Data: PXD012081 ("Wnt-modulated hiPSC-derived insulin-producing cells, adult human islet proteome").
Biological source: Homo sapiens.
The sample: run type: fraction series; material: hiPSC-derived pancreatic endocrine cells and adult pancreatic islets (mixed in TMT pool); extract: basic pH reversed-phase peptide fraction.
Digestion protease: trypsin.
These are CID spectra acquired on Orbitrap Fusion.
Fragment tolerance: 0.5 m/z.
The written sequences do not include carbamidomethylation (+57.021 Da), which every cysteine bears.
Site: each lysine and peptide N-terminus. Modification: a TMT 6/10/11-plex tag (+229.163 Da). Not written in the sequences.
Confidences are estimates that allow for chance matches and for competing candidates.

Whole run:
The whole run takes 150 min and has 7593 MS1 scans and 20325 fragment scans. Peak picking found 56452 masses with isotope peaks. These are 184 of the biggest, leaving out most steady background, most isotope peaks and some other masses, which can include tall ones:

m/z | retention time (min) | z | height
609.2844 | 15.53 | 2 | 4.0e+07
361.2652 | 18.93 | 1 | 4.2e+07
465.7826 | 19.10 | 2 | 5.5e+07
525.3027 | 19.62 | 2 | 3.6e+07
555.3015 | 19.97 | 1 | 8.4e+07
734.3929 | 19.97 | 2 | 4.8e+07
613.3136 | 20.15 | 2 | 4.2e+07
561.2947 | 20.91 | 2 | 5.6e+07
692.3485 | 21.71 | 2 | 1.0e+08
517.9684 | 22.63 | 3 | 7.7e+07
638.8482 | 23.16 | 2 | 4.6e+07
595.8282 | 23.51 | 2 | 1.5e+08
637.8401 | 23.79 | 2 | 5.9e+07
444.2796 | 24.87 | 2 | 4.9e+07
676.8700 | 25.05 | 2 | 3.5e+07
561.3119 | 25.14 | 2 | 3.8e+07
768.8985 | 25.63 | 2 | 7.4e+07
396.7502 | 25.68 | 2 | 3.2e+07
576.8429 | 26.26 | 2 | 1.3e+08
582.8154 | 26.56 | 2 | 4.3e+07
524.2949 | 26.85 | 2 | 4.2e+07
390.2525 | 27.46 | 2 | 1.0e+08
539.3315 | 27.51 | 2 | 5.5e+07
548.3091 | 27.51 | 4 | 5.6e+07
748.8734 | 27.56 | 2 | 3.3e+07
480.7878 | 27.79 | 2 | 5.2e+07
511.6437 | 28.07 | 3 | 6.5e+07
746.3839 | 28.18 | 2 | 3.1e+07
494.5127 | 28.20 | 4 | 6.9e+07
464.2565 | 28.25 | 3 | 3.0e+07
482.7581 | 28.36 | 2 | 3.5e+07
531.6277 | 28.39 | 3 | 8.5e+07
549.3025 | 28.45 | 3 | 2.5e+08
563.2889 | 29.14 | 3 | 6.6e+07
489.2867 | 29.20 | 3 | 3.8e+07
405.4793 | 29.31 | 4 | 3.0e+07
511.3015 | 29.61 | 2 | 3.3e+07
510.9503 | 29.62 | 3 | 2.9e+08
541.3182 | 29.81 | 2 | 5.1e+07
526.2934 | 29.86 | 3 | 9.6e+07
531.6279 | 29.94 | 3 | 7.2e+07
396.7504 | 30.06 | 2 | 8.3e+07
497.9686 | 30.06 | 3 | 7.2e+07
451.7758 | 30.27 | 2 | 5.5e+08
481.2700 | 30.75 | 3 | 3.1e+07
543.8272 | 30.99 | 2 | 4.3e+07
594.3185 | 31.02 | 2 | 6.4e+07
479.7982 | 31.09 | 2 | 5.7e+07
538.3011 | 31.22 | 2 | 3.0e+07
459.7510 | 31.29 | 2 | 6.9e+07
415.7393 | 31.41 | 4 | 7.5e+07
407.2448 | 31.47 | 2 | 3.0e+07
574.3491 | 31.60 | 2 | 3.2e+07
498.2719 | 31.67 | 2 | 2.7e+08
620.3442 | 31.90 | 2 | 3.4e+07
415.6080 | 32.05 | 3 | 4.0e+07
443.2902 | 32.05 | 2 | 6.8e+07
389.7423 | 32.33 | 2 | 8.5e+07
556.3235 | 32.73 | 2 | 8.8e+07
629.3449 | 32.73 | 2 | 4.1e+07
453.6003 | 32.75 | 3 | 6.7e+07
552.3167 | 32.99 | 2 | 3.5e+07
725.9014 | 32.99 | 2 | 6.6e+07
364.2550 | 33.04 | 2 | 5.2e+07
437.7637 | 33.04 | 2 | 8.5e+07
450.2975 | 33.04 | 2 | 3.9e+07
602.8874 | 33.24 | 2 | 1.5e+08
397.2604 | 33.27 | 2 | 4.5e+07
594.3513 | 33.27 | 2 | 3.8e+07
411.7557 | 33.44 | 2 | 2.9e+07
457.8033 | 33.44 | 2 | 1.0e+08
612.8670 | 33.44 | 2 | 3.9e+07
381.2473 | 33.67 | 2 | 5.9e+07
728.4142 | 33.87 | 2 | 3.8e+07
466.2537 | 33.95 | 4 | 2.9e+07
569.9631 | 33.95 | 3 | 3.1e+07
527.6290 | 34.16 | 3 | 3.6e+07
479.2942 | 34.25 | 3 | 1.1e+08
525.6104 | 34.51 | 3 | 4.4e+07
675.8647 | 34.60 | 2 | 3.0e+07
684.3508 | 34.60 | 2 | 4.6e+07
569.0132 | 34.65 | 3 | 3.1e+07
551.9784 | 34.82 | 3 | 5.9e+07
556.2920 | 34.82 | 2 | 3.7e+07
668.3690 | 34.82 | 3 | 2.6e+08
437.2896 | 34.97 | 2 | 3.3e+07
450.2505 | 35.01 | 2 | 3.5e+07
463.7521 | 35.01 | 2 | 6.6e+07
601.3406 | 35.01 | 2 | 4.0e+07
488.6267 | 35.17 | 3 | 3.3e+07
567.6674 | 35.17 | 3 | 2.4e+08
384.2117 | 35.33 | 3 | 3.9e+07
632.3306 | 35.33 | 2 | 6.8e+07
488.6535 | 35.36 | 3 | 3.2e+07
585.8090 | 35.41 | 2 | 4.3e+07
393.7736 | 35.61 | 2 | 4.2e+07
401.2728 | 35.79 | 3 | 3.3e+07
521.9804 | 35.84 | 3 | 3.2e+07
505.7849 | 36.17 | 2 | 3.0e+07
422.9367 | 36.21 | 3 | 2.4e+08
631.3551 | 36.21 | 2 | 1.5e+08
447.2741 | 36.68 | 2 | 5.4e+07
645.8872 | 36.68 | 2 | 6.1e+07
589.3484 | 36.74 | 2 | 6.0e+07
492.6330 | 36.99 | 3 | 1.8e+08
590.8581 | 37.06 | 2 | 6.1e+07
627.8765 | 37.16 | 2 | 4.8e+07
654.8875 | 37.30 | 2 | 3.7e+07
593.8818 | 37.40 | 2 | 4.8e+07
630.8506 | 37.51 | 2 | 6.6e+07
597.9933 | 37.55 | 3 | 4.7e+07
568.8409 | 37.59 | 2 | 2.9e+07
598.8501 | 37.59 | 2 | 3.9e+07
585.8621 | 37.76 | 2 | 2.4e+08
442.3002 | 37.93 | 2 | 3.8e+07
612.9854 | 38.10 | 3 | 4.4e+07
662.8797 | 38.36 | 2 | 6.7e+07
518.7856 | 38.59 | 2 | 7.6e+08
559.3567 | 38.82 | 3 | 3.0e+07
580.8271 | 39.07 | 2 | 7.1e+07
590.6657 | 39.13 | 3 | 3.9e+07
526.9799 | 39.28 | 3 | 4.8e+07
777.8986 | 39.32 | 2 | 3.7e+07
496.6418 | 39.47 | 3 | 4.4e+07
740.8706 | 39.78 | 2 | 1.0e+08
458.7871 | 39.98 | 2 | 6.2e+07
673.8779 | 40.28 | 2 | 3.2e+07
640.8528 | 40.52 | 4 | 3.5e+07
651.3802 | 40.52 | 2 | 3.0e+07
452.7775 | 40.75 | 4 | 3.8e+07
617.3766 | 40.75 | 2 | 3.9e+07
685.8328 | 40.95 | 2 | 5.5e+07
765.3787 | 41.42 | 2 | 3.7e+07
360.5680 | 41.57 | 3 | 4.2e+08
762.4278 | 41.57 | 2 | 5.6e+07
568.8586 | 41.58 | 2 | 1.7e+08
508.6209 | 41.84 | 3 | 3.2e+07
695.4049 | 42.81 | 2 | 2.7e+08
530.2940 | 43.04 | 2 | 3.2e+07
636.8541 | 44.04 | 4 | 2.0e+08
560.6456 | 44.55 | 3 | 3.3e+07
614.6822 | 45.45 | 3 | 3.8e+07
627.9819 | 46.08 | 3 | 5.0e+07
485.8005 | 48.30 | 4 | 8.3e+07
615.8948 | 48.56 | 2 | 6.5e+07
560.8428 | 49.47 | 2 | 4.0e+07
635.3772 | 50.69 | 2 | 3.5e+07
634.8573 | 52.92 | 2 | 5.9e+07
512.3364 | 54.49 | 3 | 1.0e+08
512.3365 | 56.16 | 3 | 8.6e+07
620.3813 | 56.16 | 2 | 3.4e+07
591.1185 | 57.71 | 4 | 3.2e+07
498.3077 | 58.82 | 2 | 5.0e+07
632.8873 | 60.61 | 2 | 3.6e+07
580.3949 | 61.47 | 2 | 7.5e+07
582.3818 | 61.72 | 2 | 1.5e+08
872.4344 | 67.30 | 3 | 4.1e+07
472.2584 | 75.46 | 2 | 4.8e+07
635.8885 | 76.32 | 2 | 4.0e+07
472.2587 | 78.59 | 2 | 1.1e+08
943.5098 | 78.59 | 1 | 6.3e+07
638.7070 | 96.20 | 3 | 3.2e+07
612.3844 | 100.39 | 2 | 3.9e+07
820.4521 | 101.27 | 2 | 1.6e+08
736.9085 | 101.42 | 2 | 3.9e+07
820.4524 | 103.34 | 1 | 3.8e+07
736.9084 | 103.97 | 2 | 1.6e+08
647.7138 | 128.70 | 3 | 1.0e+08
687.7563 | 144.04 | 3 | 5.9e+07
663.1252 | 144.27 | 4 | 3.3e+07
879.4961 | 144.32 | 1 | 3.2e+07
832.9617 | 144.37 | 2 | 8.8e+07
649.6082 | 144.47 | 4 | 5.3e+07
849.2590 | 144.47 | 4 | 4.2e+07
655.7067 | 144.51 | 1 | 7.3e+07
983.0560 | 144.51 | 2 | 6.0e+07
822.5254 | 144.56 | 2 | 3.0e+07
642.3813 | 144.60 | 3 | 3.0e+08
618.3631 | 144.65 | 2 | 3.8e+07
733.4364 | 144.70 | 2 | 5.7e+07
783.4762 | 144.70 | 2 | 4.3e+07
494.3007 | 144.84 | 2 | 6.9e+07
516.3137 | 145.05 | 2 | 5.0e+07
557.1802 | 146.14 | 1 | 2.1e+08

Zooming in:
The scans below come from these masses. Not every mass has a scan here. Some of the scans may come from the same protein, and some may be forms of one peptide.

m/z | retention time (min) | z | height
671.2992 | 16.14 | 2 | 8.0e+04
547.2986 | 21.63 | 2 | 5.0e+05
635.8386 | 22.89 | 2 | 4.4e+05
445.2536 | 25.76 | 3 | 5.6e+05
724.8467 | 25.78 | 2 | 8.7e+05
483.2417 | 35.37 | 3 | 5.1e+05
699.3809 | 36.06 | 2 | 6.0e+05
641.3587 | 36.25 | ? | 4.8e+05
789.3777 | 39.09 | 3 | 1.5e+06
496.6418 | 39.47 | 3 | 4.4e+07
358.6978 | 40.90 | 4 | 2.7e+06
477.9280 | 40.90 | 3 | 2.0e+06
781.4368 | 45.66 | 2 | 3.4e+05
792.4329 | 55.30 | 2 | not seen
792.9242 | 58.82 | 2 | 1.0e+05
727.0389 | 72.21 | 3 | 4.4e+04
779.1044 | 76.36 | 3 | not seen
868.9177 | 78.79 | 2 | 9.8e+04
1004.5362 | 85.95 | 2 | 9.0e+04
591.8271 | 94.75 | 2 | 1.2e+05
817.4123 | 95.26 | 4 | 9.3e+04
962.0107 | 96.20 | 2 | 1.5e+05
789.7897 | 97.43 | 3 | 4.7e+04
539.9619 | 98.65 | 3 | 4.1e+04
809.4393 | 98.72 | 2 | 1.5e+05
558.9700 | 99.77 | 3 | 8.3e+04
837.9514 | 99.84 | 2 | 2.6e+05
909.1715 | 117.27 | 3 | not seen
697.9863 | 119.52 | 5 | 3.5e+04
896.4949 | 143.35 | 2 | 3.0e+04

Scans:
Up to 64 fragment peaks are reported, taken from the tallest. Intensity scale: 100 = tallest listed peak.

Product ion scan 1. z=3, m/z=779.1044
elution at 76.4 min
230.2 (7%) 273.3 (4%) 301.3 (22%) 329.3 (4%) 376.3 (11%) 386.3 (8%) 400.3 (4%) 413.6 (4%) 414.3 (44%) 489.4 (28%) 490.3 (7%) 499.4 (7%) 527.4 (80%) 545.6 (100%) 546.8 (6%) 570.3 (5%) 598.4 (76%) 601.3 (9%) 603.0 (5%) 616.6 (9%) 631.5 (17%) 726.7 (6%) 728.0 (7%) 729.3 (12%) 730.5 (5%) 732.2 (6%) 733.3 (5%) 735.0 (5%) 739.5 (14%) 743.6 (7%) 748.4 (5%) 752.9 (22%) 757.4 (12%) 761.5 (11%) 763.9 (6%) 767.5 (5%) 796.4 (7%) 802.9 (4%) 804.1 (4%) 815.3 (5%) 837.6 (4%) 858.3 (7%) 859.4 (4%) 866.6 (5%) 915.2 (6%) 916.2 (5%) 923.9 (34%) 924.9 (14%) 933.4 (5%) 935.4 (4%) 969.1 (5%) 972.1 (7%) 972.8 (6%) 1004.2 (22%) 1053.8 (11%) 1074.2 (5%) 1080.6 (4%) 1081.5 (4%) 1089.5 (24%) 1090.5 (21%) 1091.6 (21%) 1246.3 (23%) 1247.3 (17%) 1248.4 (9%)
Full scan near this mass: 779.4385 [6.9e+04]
Labelled peaks: 545.6 is y5++, 923.9 is b13++, 489.4 is y2+, 1089.5 is y5+, 1246.3 is b10+, 1004.2 is y14++, 1090.5 is y5+ M+1, 1247.3 is b10+ M+1, 631.5 is y7++, 739.5 is y9++, 729.3 is b5+, 376.3 is y1+, 490.3 is y2+ M+1, 858.3 is b6+, 732.2 is y4+, 1074.2 is b8+, 866.6 is b12++, 329.3 is b1+, 400.3 is b2+, 859.4 is b6+ M+1
Candidates:
- VASLEESEGN(deam)KQDLK (98%)
From: Cytoskeleton-associated protein 4 (CKAP4, Q07065)

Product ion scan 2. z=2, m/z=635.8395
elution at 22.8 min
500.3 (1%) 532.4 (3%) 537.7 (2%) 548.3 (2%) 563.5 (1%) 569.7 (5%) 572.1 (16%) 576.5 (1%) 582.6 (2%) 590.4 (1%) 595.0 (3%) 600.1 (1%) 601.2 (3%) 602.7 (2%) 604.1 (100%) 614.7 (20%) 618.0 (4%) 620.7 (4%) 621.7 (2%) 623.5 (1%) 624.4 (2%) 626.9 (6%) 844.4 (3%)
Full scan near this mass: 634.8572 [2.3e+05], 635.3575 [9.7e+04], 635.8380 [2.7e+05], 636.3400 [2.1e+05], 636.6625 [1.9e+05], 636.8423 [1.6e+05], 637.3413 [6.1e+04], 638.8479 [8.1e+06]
Labelled peaks: 626.9 is prec-H2O++
Candidates:
- SATIVM(ox)M(ox)TR (60%)
From: Receptor-type tyrosine-protein phosphatase S (PTPRS, Q13332), if the peptide is right

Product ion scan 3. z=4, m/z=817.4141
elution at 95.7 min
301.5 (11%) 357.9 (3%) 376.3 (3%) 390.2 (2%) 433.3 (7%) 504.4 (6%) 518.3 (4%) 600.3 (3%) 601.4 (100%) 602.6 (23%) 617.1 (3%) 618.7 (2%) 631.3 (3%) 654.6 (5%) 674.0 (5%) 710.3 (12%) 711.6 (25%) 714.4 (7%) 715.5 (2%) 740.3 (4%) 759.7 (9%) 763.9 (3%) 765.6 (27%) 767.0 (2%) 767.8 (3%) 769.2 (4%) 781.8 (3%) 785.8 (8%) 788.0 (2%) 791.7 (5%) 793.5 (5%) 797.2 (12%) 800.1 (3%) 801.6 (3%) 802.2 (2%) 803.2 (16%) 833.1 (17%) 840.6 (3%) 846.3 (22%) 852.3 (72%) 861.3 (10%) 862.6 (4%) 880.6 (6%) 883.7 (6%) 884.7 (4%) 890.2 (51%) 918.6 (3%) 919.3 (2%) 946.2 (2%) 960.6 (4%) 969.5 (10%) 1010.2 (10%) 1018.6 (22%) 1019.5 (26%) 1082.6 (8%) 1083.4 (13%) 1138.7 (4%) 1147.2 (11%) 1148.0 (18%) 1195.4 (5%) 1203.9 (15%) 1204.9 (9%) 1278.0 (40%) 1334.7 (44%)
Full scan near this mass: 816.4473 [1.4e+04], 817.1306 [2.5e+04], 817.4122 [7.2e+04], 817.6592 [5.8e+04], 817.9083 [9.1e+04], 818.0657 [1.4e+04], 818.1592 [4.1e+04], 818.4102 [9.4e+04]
Labelled peaks: 601.4 is y4+, 852.3 is b7-H2O+, 890.2 is b16++, 602.6 is y4+ M+1, 1018.6 is b19++, 833.1 is b15++, 1203.9 is b22++, 301.5 is y4++, 1147.2 is b21++, 861.3 is y6+, 1082.6 is b20++, 433.3 is y2+, 714.4 is y5+, 504.4 is y3+, 740.3 is b13++, 357.9 is y5++, 376.3 is y1+, 918.6 is b17++, 715.5 is y5+ M+1
Candidates:
- GGPPGQFHDNAN(deam)GGQNGTVQEIM(ox)IPAGK (75%)
- GGPPGQFHDNANGGQN(deam)GTVQEIM(ox)IPAGK (5%)
- GGPPGQFHDN(deam)ANGGQNGTVQEIM(ox)IPAGK (5%)
The doubt is over which residue is modified.
From: Far upstream element-binding protein 2 (KHSRP, Q92945)

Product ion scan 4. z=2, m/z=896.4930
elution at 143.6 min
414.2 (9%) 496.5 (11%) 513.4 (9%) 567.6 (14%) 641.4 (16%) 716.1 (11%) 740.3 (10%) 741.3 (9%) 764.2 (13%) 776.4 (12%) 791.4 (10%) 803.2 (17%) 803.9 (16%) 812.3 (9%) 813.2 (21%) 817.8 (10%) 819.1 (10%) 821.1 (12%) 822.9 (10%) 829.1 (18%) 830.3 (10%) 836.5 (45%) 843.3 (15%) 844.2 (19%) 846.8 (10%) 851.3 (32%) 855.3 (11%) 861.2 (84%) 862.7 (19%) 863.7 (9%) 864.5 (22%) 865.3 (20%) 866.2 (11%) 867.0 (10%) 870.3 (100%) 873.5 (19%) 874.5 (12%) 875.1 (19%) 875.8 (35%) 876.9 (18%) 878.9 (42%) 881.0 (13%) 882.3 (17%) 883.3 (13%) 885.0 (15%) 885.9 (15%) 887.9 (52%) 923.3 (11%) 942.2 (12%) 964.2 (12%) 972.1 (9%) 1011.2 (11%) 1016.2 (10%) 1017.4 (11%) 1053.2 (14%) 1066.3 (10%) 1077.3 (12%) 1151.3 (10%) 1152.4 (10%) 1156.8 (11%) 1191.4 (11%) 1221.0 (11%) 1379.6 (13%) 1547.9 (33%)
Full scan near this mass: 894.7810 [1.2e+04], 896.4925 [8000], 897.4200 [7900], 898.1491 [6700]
Labelled peaks: 641.4 is b4+, 776.4 is y8+, 1156.8 is b9-H2O+, 740.3 is b5+, 414.2 is b2+, 513.4 is b3+
Candidates:
- AIVQVFEGTSGIDAR (90%)
From: V-type proton ATPase subunit B, kidney isoform (ATP6V1B1, P15313)

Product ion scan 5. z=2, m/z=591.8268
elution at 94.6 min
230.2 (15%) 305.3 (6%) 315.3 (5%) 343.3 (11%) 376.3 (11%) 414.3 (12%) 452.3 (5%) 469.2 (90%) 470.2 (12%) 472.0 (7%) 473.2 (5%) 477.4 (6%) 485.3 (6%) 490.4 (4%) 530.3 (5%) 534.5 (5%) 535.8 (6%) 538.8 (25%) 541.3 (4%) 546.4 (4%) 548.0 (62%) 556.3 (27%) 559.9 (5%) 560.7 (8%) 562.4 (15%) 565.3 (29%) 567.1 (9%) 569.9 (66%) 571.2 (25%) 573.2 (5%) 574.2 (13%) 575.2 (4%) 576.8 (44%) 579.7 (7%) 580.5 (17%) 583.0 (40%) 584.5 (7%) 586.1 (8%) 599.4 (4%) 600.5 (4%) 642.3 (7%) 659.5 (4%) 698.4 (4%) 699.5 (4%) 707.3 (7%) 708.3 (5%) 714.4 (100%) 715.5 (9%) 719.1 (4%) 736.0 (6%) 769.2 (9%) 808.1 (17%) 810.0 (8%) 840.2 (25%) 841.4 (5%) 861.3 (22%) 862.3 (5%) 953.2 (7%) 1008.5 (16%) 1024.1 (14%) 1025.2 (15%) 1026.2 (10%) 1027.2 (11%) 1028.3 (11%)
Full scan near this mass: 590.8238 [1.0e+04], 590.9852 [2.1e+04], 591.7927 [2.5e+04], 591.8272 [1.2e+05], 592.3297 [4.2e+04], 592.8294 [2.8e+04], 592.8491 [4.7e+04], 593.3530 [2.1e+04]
Labelled peaks: 714.4 is b5+, 469.2 is y3+, 583.0 is prec-H2O++, 840.2 is y7+, 1008.5 is b7+, 414.3 is b2+, 470.2 is y3+ M+1, 376.3 is y6-H2O++, 343.3 is b1+, 769.2 is y6+, 715.5 is b5+ M+1, 485.3 is b3+, 315.3 is a1+, 841.4 is y7+ M+1, 599.4 is b4+, 698.4 is y5+
Candidates:
- LAANDFFR (99%)
From: Mitochondrial glutamate carrier 1 (SLC25A22, Q9H936) (or a close relative)

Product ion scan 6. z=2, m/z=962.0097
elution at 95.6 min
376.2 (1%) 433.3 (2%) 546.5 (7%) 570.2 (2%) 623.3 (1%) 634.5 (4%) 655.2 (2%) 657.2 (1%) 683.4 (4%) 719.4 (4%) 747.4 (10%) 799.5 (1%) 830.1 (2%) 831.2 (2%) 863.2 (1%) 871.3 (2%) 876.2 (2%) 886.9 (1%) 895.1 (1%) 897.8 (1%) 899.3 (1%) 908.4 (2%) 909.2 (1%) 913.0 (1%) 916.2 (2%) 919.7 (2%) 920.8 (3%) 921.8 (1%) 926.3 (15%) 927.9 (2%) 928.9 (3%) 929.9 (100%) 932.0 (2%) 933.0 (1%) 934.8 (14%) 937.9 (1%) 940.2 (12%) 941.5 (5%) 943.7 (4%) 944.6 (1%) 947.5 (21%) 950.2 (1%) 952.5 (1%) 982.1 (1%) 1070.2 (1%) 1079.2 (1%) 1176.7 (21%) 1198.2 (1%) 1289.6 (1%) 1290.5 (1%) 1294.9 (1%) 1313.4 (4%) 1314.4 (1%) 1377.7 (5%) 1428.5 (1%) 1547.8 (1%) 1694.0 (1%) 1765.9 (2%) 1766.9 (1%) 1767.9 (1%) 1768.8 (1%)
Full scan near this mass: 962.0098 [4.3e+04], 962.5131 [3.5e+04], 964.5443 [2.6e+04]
Labelled peaks: 1176.7 is y9+, 747.4 is b4+, 546.5 is y3+, 1377.7 is b10+, 634.5 is b3+, 719.4 is a4+, 433.3 is y2+, 1547.8 is b12+
Candidates:
- PM(ox)CIPPSYADLGK (80%)
- P(ox)MCIPPSYADLGK (15%)
The doubt is over which residue is modified.
From: Non-selective voltage-gated ion channel VDAC2 (VDAC2, P45880)

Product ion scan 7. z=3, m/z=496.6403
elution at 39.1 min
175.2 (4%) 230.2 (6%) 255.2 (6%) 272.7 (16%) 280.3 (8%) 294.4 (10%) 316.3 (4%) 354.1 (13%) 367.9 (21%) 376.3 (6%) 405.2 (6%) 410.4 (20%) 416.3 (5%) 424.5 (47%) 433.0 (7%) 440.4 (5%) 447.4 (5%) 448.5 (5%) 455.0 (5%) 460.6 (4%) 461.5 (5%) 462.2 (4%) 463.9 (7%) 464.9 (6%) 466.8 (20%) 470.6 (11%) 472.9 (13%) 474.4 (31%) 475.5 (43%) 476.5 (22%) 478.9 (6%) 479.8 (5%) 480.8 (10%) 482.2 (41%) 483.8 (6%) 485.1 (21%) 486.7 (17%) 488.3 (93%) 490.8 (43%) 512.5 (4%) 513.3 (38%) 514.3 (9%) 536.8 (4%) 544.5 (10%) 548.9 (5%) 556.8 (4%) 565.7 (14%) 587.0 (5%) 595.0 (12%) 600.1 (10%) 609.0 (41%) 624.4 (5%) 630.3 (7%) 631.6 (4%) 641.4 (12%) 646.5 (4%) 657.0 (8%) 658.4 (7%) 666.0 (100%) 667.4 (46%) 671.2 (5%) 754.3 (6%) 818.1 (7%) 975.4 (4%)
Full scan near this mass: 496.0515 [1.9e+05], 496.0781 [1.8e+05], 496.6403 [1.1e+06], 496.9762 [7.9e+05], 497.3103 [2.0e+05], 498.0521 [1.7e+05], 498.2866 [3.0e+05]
Labelled peaks: 488.3 is b4++, 424.5 is b3++, 490.8 is prec-H2O+++, 609.0 is b7++, 513.3 is y5+, 367.9 is b2++, 565.7 is b6++, 641.4 is y6+, 600.1 is b7-H2O++, 294.4 is b1++, 514.3 is y5+ M+1, 255.2 is y2-NH3+, 416.3 is y4+, 175.2 is y1+
Candidates:
- KFLQPGSPR (99%)
From: Glutathione S-transferase A1 (GSTA1, P08263) (or a close relative)

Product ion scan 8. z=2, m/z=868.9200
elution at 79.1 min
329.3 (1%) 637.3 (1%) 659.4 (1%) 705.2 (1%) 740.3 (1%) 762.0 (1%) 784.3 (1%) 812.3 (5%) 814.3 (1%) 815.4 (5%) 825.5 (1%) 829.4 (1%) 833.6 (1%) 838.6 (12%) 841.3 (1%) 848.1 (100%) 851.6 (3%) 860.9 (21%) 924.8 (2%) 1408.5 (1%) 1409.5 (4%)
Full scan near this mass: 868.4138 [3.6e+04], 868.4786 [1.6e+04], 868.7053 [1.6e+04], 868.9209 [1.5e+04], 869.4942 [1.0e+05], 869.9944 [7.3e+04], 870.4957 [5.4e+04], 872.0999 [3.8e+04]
Labelled peaks: 860.9 is prec-NH3++, 812.3 is b6-NH3+, 329.3 is b1+, 829.4 is b6+
Candidates:
- VPEGGCSLPCEFR (40%)
From: NFX1-type zinc finger-containing protein 1 (ZNFX1, Q9P2E3), if the peptide is right

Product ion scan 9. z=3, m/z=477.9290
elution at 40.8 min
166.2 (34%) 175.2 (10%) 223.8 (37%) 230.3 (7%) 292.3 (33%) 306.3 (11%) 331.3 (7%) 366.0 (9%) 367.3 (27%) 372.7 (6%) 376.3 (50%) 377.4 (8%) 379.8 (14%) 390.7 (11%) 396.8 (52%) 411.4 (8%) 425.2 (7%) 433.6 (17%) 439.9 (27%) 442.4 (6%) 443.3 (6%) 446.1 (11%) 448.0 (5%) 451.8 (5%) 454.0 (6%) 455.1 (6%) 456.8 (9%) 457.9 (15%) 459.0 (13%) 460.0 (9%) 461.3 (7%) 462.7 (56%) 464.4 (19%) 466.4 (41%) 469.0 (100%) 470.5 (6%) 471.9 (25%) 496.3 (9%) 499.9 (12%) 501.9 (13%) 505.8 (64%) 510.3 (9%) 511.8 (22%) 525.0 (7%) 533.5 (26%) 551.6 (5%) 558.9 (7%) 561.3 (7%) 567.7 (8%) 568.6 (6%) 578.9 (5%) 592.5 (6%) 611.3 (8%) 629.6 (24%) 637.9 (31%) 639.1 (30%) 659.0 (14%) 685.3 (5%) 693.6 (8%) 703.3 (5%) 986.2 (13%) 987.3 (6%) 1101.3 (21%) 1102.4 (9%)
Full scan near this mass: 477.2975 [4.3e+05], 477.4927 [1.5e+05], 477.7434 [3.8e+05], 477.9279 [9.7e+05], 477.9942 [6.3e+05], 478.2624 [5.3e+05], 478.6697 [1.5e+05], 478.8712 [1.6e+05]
Labelled peaks: 223.8 is y3++, 166.2 is y2++, 367.3 is b1+, 533.5 is y8++, 471.9 is prec-H2O+++, 629.6 is b8++, 464.4 is b2+, 379.8 is b4++, 306.3 is b3++, 175.2 is y1+, 411.4 is y6++, 611.3 is b3+, 561.3 is y4+, 331.3 is y2+, 551.6 is b7++
Candidates:
- HPFFLDDRR (99%)
From: Acid ceramidase (ASAH1, Q13510)

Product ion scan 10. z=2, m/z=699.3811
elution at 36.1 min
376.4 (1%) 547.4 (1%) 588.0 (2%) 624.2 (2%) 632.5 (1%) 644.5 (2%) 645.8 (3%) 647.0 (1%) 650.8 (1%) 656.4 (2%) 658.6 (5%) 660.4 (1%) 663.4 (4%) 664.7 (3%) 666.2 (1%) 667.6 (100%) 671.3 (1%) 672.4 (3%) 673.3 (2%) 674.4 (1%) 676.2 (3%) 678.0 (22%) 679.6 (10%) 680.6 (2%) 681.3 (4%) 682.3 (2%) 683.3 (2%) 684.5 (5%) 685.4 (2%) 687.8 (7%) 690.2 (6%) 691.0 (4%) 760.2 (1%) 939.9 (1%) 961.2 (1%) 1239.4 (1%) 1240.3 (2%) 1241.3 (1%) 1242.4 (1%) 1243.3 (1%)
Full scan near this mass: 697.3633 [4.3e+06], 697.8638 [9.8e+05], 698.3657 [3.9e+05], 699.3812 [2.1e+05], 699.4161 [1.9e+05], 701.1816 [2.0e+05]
Labelled peaks: 678.0 is y4+
Candidates:
- TLM(ox)EMNGK (85%)
- TLMEM(ox)NGK (5%)
The doubt is over which residue is modified.
From: Serine/threonine-protein phosphatase 2A 56 kDa regulatory subunit alpha isoform (PPP2R5A, Q15172)

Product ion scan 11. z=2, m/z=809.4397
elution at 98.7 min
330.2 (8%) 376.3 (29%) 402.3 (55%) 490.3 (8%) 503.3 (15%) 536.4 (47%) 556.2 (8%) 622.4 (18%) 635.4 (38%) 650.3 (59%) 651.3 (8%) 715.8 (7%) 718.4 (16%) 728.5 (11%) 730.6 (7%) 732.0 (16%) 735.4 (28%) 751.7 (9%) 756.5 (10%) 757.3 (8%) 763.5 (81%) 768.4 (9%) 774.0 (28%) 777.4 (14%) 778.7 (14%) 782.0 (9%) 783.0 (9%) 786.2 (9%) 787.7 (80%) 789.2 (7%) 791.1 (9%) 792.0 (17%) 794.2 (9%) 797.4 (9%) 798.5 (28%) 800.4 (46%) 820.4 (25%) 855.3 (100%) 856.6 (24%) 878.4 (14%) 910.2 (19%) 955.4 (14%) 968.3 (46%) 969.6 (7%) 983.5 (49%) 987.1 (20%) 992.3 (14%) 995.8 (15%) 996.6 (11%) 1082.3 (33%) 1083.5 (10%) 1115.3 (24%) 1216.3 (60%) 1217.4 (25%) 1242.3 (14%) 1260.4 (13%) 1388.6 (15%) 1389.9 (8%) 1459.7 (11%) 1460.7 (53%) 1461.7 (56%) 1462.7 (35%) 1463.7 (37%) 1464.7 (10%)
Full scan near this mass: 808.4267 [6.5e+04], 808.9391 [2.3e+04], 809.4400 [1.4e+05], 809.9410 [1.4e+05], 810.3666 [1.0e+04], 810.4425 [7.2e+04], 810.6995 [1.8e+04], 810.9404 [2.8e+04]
Labelled peaks: 855.3 is y5+, 763.5 is b5+, 1216.3 is y8+, 650.3 is b4+, 402.3 is b2+, 983.5 is b7+, 536.4 is y2+, 800.4 is prec-H2O++, 968.3 is y6+, 635.4 is y3+, 1082.3 is b8+, 376.3 is y1+, 798.5 is y4+, 735.4 is a5+, 820.4 is b6+, 1217.4 is y8+ M+1, 622.4 is a4+, 503.3 is b3+, 1083.5 is b8+ M+1, 651.3 is b4+ M+1
Candidates:
- GDTFIGYVCK (99%)
From: EGF-like repeat and discoidin I-like domain-containing protein 3 (EDIL3, O43854)

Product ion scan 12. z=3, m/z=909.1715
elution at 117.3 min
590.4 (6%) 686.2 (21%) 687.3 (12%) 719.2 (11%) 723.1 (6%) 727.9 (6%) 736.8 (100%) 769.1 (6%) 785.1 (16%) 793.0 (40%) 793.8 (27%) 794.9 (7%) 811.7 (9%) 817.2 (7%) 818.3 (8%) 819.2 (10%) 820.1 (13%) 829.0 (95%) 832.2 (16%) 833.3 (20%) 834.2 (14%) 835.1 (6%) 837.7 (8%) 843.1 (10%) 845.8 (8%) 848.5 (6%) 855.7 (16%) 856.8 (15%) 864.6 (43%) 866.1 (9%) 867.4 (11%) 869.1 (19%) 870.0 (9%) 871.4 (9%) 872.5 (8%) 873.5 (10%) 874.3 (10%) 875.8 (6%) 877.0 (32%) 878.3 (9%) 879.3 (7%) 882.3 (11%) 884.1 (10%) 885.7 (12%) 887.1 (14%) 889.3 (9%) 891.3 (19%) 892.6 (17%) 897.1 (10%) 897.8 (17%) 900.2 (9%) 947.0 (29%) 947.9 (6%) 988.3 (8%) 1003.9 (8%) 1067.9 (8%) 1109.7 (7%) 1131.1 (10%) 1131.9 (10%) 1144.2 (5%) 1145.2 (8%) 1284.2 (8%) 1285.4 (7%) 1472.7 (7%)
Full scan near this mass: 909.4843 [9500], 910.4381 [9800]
Labelled peaks: 793.0 is y17-H2O+++, 947.0 is b13++, 869.1 is b11++, 897.8 is b12++, 719.2 is y4+, 1003.9 is b14++, 1109.7 is b16-H2O++, 769.1 is b9++, 590.4 is y3+
Candidates:
- TTEKLCESEEAGVIETIK selected as M+1 (65%)
From: Tetratricopeptide repeat protein 39C (TTC39C, Q8N584), if the peptide is right

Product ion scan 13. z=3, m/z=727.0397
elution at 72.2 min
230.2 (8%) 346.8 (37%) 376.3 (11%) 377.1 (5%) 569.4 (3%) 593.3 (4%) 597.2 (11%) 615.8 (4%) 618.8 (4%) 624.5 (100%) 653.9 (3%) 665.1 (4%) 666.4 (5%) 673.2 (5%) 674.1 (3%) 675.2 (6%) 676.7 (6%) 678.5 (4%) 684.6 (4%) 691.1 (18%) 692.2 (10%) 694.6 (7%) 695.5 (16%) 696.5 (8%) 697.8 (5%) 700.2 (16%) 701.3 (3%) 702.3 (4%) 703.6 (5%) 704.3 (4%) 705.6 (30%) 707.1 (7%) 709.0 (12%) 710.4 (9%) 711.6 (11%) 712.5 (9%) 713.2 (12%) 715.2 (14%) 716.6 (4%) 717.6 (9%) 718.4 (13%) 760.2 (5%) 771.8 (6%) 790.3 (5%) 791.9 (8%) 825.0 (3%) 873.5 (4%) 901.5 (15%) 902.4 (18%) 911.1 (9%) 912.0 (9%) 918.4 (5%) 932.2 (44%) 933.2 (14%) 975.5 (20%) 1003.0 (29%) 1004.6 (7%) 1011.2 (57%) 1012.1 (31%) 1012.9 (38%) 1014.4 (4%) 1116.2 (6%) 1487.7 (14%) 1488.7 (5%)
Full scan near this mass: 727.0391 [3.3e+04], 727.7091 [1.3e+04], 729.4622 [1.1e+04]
Labelled peaks: 624.5 is y8++, 932.2 is b6+, 346.8 is y3++, 933.2 is b6+ M+1, 1487.7 is b11+, 597.2 is b3+, 376.3 is y1+, 710.4 is y10++, 791.9 is y11++, 675.2 is y3-NH3+, 918.4 is y5-NH3+, 760.2 is b4+, 790.3 is y4-NH3+, 1488.7 is b11+ M+1, 873.5 is y12++, 569.4 is a3+
Candidates:
- FGYYGDALQQDCRK (99%)
From: Laminin subunit beta-1 (LAMB1, P07942)

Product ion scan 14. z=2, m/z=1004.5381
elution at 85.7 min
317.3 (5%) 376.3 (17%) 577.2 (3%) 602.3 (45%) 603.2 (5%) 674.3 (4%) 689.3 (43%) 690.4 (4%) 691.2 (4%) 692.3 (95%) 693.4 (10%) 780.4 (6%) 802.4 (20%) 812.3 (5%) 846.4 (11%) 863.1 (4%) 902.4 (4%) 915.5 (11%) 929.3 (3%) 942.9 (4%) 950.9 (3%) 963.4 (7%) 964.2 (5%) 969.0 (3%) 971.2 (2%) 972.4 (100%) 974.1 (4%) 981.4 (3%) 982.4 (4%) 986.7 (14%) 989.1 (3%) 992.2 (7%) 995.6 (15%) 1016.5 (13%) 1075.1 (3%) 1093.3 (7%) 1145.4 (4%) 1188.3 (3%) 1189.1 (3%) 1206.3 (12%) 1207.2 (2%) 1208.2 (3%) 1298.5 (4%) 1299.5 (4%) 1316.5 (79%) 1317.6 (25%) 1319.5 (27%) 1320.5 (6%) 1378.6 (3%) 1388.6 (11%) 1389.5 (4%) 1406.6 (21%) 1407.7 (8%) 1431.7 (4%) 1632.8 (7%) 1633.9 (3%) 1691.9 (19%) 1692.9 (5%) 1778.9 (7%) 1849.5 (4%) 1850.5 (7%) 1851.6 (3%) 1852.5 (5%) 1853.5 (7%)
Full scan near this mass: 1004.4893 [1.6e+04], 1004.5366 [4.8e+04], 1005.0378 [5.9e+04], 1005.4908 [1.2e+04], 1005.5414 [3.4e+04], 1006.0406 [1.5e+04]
Labelled peaks: 692.3 is b4+, 1316.5 is y10+, 602.3 is y3+, 689.3 is y4+, 1319.5 is b10+, 1317.6 is y10+ M+1, 1406.6 is b11+, 802.4 is y5+, 1691.9 is y13+, 376.3 is y1+, 995.6 is prec-H2O++, 1016.5 is y7+, 1206.3 is b9+, 915.5 is y6+, 1388.6 is b11-H2O+, 846.4 is b6-NH3+ or y13++, 693.4 is b4+ M+1, 1407.7 is b11+ M+1, 1093.3 is b8+, 992.2 is b7+, 1632.8 is b13+, 1320.5 is b10+ M+1, 317.3 is b1+, 1692.9 is y13+ M+1, 603.2 is y3+ M+1, 1145.4 is y8+, 1299.5 is y10-NH3+, 1431.7 is y11+, 690.4 is y4+ M+1, 674.3 is b4-H2O+, 1378.6 is a11+, 577.2 is b3+, 1633.9 is b13+ M+1, 1207.2 is b9+ M+1
Candidates:
- SPYDGNETLLSPEK (99%)
From: Queuine tRNA-ribosyltransferase catalytic subunit 1 (QTRT1, Q9BXR0)

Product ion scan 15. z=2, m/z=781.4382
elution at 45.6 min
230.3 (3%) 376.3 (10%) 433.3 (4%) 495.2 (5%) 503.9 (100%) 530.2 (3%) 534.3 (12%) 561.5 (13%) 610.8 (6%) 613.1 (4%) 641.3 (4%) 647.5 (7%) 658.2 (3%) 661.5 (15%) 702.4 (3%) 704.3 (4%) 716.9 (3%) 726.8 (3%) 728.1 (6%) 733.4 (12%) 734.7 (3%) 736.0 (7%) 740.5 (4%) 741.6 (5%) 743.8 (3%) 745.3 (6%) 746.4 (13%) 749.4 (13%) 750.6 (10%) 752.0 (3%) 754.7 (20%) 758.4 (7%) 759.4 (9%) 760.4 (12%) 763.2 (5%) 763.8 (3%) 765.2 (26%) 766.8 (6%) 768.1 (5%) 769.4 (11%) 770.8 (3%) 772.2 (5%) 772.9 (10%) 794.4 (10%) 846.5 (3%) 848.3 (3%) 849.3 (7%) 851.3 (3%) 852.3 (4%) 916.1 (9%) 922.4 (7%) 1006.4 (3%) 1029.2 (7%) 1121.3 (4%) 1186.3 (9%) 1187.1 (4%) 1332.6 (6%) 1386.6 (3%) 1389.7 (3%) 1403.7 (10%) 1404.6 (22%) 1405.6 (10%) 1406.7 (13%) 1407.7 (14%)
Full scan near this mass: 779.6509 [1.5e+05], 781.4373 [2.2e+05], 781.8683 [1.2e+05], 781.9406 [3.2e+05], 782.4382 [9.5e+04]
Labelled peaks: nothing assigned
Candidates: unassigned

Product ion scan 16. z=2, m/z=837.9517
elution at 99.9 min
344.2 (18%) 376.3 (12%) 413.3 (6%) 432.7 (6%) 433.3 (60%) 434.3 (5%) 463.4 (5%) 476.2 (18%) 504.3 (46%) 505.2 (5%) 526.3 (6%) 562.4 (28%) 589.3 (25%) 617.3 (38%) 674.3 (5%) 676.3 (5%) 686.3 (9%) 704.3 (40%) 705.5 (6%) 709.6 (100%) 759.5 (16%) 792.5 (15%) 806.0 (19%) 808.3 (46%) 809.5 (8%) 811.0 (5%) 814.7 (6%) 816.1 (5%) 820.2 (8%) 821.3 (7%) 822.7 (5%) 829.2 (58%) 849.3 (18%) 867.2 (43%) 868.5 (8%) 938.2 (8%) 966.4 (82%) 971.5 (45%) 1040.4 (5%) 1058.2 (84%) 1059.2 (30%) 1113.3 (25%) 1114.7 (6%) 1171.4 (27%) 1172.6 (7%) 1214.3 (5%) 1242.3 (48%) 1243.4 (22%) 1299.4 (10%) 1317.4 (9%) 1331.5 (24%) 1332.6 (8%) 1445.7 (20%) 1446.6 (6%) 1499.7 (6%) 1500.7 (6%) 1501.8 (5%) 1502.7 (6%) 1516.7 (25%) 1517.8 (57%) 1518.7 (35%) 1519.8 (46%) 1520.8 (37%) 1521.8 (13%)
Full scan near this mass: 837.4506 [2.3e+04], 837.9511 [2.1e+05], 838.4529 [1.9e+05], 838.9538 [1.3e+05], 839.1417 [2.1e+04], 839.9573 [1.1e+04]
Labelled peaks: 709.6 is y4+, 1058.2 is y7+, 966.4 is b6+, 433.3 is y2+, 829.2 is prec-H2O++, 808.3 is y5+, 504.3 is b2+, 971.5 is y6+, 867.2 is b5+, 704.3 is b4+, 617.3 is b3+, 1059.2 is y7+ M+1, 562.4 is y3+, 1171.4 is y8+, 589.3 is a3+, 1113.3 is b7+, 1331.5 is y9+, 849.3 is b5-H2O+, 476.2 is a2+, 344.2 is b1+, 376.3 is y1+, 1299.4 is b9+, 686.3 is b4-H2O+, 809.5 is y5+ M+1, 1332.6 is y9+ M+1, 1172.6 is y8+ M+1, 705.5 is b4+ M+1, 505.2 is b2+ M+1, 434.3 is y2+ M+1, 1040.4 is y7-H2O+, 676.3 is a4+
Candidates:
- NCISYVFEGK (99%)
From: Isoform 4 of Myotubularin-related protein 5 (SBF1, O95248-4) (or a close relative)

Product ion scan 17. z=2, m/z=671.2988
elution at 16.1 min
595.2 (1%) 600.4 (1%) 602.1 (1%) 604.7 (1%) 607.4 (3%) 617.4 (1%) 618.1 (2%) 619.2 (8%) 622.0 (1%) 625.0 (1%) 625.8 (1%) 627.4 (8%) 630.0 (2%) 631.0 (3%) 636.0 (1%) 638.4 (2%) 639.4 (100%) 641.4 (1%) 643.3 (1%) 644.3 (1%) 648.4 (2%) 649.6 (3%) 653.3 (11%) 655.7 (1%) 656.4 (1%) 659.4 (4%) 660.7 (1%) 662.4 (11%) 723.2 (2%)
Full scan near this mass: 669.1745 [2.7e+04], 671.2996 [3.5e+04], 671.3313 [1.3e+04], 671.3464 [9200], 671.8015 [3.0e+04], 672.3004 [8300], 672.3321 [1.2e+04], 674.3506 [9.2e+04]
Labelled peaks: 662.4 is prec-H2O++, 619.2 is b3+, 723.2 is y6+
Candidates:
- CNDMM(ox)NVGR (30%)
- CNDM(ox)MNVGR (30%)
The doubt is over which residue is modified.
From: Triple functional domain protein (TRIO, O75962), if the peptide is right

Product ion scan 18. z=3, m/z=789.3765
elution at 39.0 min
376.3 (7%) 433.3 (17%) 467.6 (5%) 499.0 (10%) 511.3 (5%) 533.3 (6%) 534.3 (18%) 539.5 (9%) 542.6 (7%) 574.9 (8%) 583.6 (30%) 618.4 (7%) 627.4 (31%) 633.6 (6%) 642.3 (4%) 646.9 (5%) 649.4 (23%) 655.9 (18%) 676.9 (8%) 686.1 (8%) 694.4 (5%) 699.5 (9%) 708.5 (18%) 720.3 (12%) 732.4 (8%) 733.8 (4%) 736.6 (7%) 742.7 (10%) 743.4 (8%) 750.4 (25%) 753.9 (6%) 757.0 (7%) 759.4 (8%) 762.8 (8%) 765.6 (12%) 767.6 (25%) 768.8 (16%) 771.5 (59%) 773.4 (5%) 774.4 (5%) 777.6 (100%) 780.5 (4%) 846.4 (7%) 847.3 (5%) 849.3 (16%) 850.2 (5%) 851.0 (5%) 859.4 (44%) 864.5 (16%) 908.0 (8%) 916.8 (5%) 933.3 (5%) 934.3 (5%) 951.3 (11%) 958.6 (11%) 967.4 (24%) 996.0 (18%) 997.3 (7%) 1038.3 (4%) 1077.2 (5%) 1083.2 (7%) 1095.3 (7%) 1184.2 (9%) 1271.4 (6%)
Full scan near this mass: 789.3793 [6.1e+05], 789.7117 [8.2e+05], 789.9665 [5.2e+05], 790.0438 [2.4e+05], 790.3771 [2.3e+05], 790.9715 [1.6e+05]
Labelled peaks: 859.4 is b15++, 627.4 is b10-H2O++, 583.6 is b9-H2O++, 750.4 is y5+, 967.4 is b17++, 649.4 is y4+, 708.5 is b12++, 655.9 is b11-H2O++, 534.3 is y3+, 996.0 is b18++, 433.3 is y2+, 864.5 is y6+, 849.3 is b6+, 720.3 is b5+, 951.3 is y7+, 958.6 is b17-H2O++, 539.5 is y9-H2O++, 699.5 is b12-H2O++, 759.4 is y13++, 732.4 is y5-H2O+, 908.0 is b16-H2O++, 686.1 is y12++, 376.3 is y1+, 846.4 is y6-H2O+, 1271.4 is b10+, 916.8 is b16++, 850.2 is b6+ M+1, 847.3 is y6-H2O+ M+1, 642.3 is y11++
Candidates:
- SCSGVEFSTSGSSNTDTGK (99%)
From: Non-selective voltage-gated ion channel VDAC2 (VDAC2, P45880)

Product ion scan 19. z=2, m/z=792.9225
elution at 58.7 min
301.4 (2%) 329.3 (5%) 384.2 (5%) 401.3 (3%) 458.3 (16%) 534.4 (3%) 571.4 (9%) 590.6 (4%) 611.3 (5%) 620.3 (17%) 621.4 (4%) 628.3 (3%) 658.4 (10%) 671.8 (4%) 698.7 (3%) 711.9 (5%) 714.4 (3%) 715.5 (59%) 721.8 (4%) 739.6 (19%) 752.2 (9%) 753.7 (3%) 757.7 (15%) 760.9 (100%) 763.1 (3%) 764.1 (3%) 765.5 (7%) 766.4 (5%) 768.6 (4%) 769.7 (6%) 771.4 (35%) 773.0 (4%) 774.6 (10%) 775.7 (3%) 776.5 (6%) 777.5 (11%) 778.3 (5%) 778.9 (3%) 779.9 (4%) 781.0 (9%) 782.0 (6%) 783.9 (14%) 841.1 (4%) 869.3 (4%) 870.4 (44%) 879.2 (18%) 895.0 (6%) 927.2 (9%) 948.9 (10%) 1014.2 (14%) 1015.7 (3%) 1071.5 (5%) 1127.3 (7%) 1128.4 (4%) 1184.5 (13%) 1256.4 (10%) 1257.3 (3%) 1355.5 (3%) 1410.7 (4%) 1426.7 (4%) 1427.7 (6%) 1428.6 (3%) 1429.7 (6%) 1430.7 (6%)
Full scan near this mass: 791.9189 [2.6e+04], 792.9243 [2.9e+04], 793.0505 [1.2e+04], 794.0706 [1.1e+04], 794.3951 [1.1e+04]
Labelled peaks: 715.5 is y7+, 870.4 is b6+, 458.3 is b2+, 783.9 is prec-H2O++, 1014.2 is y10+ or b8+, 1184.5 is b10+, 1256.4 is y12+, 658.4 is b4+, 927.2 is y9+, 571.4 is b3+ or y5+, 611.3 is y6-NH3+, 1071.5 is b9+, 329.3 is b1+, 384.2 is y3-NH3+, 1410.7 is b12+, 628.3 is y6+, 1257.3 is y12+ M+1, 401.3 is y3+, 301.4 is a1+
Candidates:
- VQ(deam)ISPDSGGLPER (99%)
From: Far upstream element-binding protein 2 (KHSRP, Q92945)

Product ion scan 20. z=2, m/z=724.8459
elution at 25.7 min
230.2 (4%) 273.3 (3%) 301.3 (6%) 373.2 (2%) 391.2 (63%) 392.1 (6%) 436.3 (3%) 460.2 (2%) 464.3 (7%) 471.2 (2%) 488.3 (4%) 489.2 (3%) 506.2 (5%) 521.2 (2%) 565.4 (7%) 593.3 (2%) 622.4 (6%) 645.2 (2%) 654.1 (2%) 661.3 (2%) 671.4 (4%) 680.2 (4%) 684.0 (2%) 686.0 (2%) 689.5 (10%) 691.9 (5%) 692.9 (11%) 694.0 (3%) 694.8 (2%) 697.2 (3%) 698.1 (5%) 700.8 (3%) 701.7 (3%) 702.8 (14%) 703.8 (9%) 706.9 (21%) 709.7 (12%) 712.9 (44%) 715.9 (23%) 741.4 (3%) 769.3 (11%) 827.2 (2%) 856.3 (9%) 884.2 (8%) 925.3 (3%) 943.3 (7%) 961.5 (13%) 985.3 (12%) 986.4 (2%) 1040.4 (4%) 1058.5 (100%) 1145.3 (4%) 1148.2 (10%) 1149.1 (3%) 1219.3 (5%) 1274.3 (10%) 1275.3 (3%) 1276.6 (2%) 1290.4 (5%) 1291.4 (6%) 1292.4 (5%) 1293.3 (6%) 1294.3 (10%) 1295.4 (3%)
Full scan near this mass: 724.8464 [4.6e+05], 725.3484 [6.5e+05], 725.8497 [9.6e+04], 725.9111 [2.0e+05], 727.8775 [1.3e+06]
Labelled peaks: 1058.5 is b8+, 391.2 is y3+, 715.9 is prec-H2O++, 985.3 is y9+, 769.3 is b5+, 1274.3 is b10+, 1148.2 is y10+, 856.3 is b6+, 884.2 is y8+, 565.4 is b3+, 464.3 is b2+, 943.3 is b7+, 392.1 is y3+ M+1, 622.4 is b4+, 506.2 is y4+, 680.2 is y6+, 1040.4 is b8-H2O+, 488.3 is y4-H2O+, 1145.3 is b9+, 273.3 is a1+, 741.4 is a5+, 925.3 is b7-H2O+, 1275.3 is b10+ M+1, 436.3 is a2+, 1149.1 is y10+ M+1, 986.4 is y9+ M+1
Candidates:
- AYTGFSSN(deam)SER (99%)
From: Protein phosphatase 1G (PPM1G, O15355)

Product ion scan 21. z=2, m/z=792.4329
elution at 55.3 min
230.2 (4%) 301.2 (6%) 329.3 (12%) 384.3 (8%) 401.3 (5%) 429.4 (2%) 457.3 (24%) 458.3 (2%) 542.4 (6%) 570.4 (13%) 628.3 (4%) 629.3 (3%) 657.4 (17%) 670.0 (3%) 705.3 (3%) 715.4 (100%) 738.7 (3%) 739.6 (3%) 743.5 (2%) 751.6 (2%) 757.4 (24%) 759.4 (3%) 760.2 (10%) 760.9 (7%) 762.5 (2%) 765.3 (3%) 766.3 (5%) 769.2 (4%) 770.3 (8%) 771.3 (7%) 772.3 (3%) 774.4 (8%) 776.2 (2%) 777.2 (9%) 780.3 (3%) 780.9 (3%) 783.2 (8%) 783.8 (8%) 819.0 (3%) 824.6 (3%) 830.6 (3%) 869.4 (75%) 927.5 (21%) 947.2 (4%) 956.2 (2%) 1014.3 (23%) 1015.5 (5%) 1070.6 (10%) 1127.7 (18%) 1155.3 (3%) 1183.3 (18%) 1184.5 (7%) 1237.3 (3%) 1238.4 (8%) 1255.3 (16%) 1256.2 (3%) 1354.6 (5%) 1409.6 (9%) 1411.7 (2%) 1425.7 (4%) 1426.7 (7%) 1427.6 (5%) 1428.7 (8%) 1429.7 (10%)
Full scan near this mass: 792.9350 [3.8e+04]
Compared with scan 19, this peptide measures about 0.98 Da lighter. Recurring here: scan 19's b1+, y3+, y7+ and y9+.
Labelled peaks: 715.4 is y7+, 869.4 is b6+, 457.3 is b2+, 1014.3 is y10+, 927.5 is y9+, 1127.7 is y11+, 657.4 is b4+, 570.4 is b3+, 329.3 is b1+, 1070.6 is b9+, 1409.6 is b12+, 384.3 is y3-NH3+, 542.4 is a3+, 301.2 is a1+, 401.3 is y3+, 429.4 is a2+, 458.3 is b2+ M+1
Candidates:
- VQISPDSGGLPER (99%)
From: Far upstream element-binding protein 2 (KHSRP, Q92945)

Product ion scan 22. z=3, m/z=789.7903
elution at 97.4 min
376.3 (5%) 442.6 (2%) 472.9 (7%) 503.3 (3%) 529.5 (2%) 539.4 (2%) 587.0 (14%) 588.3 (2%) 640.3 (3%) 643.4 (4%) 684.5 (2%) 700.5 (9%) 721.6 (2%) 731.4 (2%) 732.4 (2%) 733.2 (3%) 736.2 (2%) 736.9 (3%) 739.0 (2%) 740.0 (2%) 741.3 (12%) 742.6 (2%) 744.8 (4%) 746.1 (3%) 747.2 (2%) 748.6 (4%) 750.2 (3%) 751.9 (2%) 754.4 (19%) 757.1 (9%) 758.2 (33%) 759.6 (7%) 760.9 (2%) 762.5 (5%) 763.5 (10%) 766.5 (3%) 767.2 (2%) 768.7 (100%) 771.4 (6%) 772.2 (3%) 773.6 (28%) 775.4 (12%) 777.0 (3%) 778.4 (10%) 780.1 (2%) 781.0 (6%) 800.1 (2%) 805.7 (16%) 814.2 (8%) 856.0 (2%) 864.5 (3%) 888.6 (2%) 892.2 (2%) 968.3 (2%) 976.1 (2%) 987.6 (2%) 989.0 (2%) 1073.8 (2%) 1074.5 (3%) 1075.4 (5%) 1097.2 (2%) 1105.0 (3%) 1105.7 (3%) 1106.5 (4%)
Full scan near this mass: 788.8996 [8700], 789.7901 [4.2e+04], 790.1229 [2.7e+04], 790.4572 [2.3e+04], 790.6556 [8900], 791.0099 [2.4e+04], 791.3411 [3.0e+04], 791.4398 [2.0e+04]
Labelled peaks: 587.0 is b6++, 741.3 is y4+, 700.5 is b8++, 814.2 is b10++, 376.3 is y1+, 643.4 is b7++, 640.3 is y3+, 864.5 is b11++, 539.4 is y2+, 684.5 is b2-NH3+
Candidates:
- NKQDLDINNITTYK (99%)
From: Calbindin (CALB1, P05937)

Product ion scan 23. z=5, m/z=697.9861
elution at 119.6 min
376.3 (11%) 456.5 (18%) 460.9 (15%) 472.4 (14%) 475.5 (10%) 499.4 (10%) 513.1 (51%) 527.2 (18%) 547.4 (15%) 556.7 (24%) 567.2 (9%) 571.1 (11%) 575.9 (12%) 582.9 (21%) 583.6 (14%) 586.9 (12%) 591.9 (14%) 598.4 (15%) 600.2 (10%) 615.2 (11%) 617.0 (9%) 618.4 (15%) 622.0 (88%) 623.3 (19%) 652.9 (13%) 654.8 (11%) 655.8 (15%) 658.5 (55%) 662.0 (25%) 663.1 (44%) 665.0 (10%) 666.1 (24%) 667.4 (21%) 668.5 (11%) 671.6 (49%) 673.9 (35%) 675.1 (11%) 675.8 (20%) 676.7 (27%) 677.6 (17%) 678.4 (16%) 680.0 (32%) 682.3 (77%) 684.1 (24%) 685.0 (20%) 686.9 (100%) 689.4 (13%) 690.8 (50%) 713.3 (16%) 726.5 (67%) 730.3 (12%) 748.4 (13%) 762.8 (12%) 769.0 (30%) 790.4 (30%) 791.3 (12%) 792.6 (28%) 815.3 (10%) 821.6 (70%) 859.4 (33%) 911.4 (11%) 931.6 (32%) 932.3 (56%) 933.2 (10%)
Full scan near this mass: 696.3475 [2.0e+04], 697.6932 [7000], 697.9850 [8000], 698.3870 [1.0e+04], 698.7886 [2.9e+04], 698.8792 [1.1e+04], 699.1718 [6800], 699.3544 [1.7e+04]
Labelled peaks: 622.0 is y18+++, 821.6 is y25+++, 726.5 is b5+, 932.3 is y18++, 859.4 is y26+++, 790.4 is y7+, 769.0 is y23+++, 456.5 is b2+ or b7++, 618.4 is y5+, 598.4 is b4+, 689.4 is y6+, 791.3 is y7+ M+1, 499.4 is a3+ or y4-H2O+
Candidates:
- ILAAQGQLSAQGGAQPSVEAPAAPRPTATQLTR (90%)
From: Mitochondrial glutamate carrier 1 (SLC25A22, Q9H936)

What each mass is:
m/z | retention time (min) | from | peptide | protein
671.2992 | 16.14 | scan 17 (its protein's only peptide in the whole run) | CNDMM(ox)NVGR (only a guess) | TRIO, if the peptide is right (rests on one peptide)
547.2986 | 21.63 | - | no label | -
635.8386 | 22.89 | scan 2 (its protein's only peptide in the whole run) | SATIVM(ox)M(ox)TR (uncertain) | PTPRS, if the peptide is right (rests on one peptide)
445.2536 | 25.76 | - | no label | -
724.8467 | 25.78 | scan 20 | AYTGFSSN(deam)SER | PPM1G
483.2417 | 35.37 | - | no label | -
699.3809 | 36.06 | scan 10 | TLM(ox)EMNGK (site uncertain) | PPP2R5A
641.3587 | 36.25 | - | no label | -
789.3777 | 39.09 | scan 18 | SCSGVEFSTSGSSNTDTGK | VDAC2
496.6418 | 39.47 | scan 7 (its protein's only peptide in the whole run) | KFLQPGSPR | GSTA1 (or a close relative) (rests on one peptide)
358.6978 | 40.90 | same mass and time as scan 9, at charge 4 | HPFFLDDRR | ASAH1
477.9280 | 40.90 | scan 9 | HPFFLDDRR | ASAH1
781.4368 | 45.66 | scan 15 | no label | -
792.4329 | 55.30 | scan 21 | VQISPDSGGLPER | KHSRP
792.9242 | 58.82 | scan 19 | VQ(deam)ISPDSGGLPER | KHSRP
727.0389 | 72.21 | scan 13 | FGYYGDALQQDCRK | LAMB1
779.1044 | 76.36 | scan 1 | VASLEESEGN(deam)KQDLK | CKAP4
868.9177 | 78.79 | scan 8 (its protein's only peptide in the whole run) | VPEGGCSLPCEFR (only a guess) | ZNFX1, if the peptide is right (rests on one peptide)
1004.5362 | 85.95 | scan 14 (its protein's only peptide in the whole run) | SPYDGNETLLSPEK | QTRT1 (rests on one peptide)
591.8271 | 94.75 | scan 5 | LAANDFFR | SLC25A22 (or a close relative)
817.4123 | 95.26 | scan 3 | GGPPGQFHDNAN(deam)GGQNGTVQEIM(ox)IPAGK (site uncertain) | KHSRP
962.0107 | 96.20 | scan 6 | PM(ox)CIPPSYADLGK (site uncertain) | VDAC2
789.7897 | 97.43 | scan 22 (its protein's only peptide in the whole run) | NKQDLDINNITTYK | CALB1 (rests on one peptide)
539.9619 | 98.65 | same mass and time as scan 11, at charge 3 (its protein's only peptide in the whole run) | GDTFIGYVCK | EDIL3 (rests on one peptide)
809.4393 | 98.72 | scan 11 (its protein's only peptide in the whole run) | GDTFIGYVCK | EDIL3 (rests on one peptide)
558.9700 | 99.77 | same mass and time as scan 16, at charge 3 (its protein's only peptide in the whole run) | NCISYVFEGK | SBF1 (or a close relative) (rests on one peptide)
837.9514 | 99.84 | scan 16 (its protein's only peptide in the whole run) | NCISYVFEGK | SBF1 (or a close relative) (rests on one peptide)
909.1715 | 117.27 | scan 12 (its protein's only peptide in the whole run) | TTEKLCESEEAGVIETIK selected as M+1 (uncertain) | TTC39C, if the peptide is right (rests on one peptide)
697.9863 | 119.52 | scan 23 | ILAAQGQLSAQGGAQPSVEAPAAPRPTATQLTR | SLC25A22
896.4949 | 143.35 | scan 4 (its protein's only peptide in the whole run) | AIVQVFEGTSGIDAR | ATP6V1B1 (rests on one peptide)

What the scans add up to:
- Scans 3, 19 and 21: 2 peptides of Far upstream element-binding protein 2 (KHSRP, Q92945). These scans cover residues 178-190 and 217-244 of its 711 residues.
- Scans 5 and 23: 2 peptides of Mitochondrial glutamate carrier 1 (SLC25A22, Q9H936). These scans cover residues 84-91 and 143-175 of its 323 residues. 1 of the peptides could also come from a close relative.
- Scans 6 and 18: 2 peptides of Non-selective voltage-gated ion channel VDAC2 (VDAC2, P45880). These scans cover residues 11-23 and 46-64 of its 294 residues.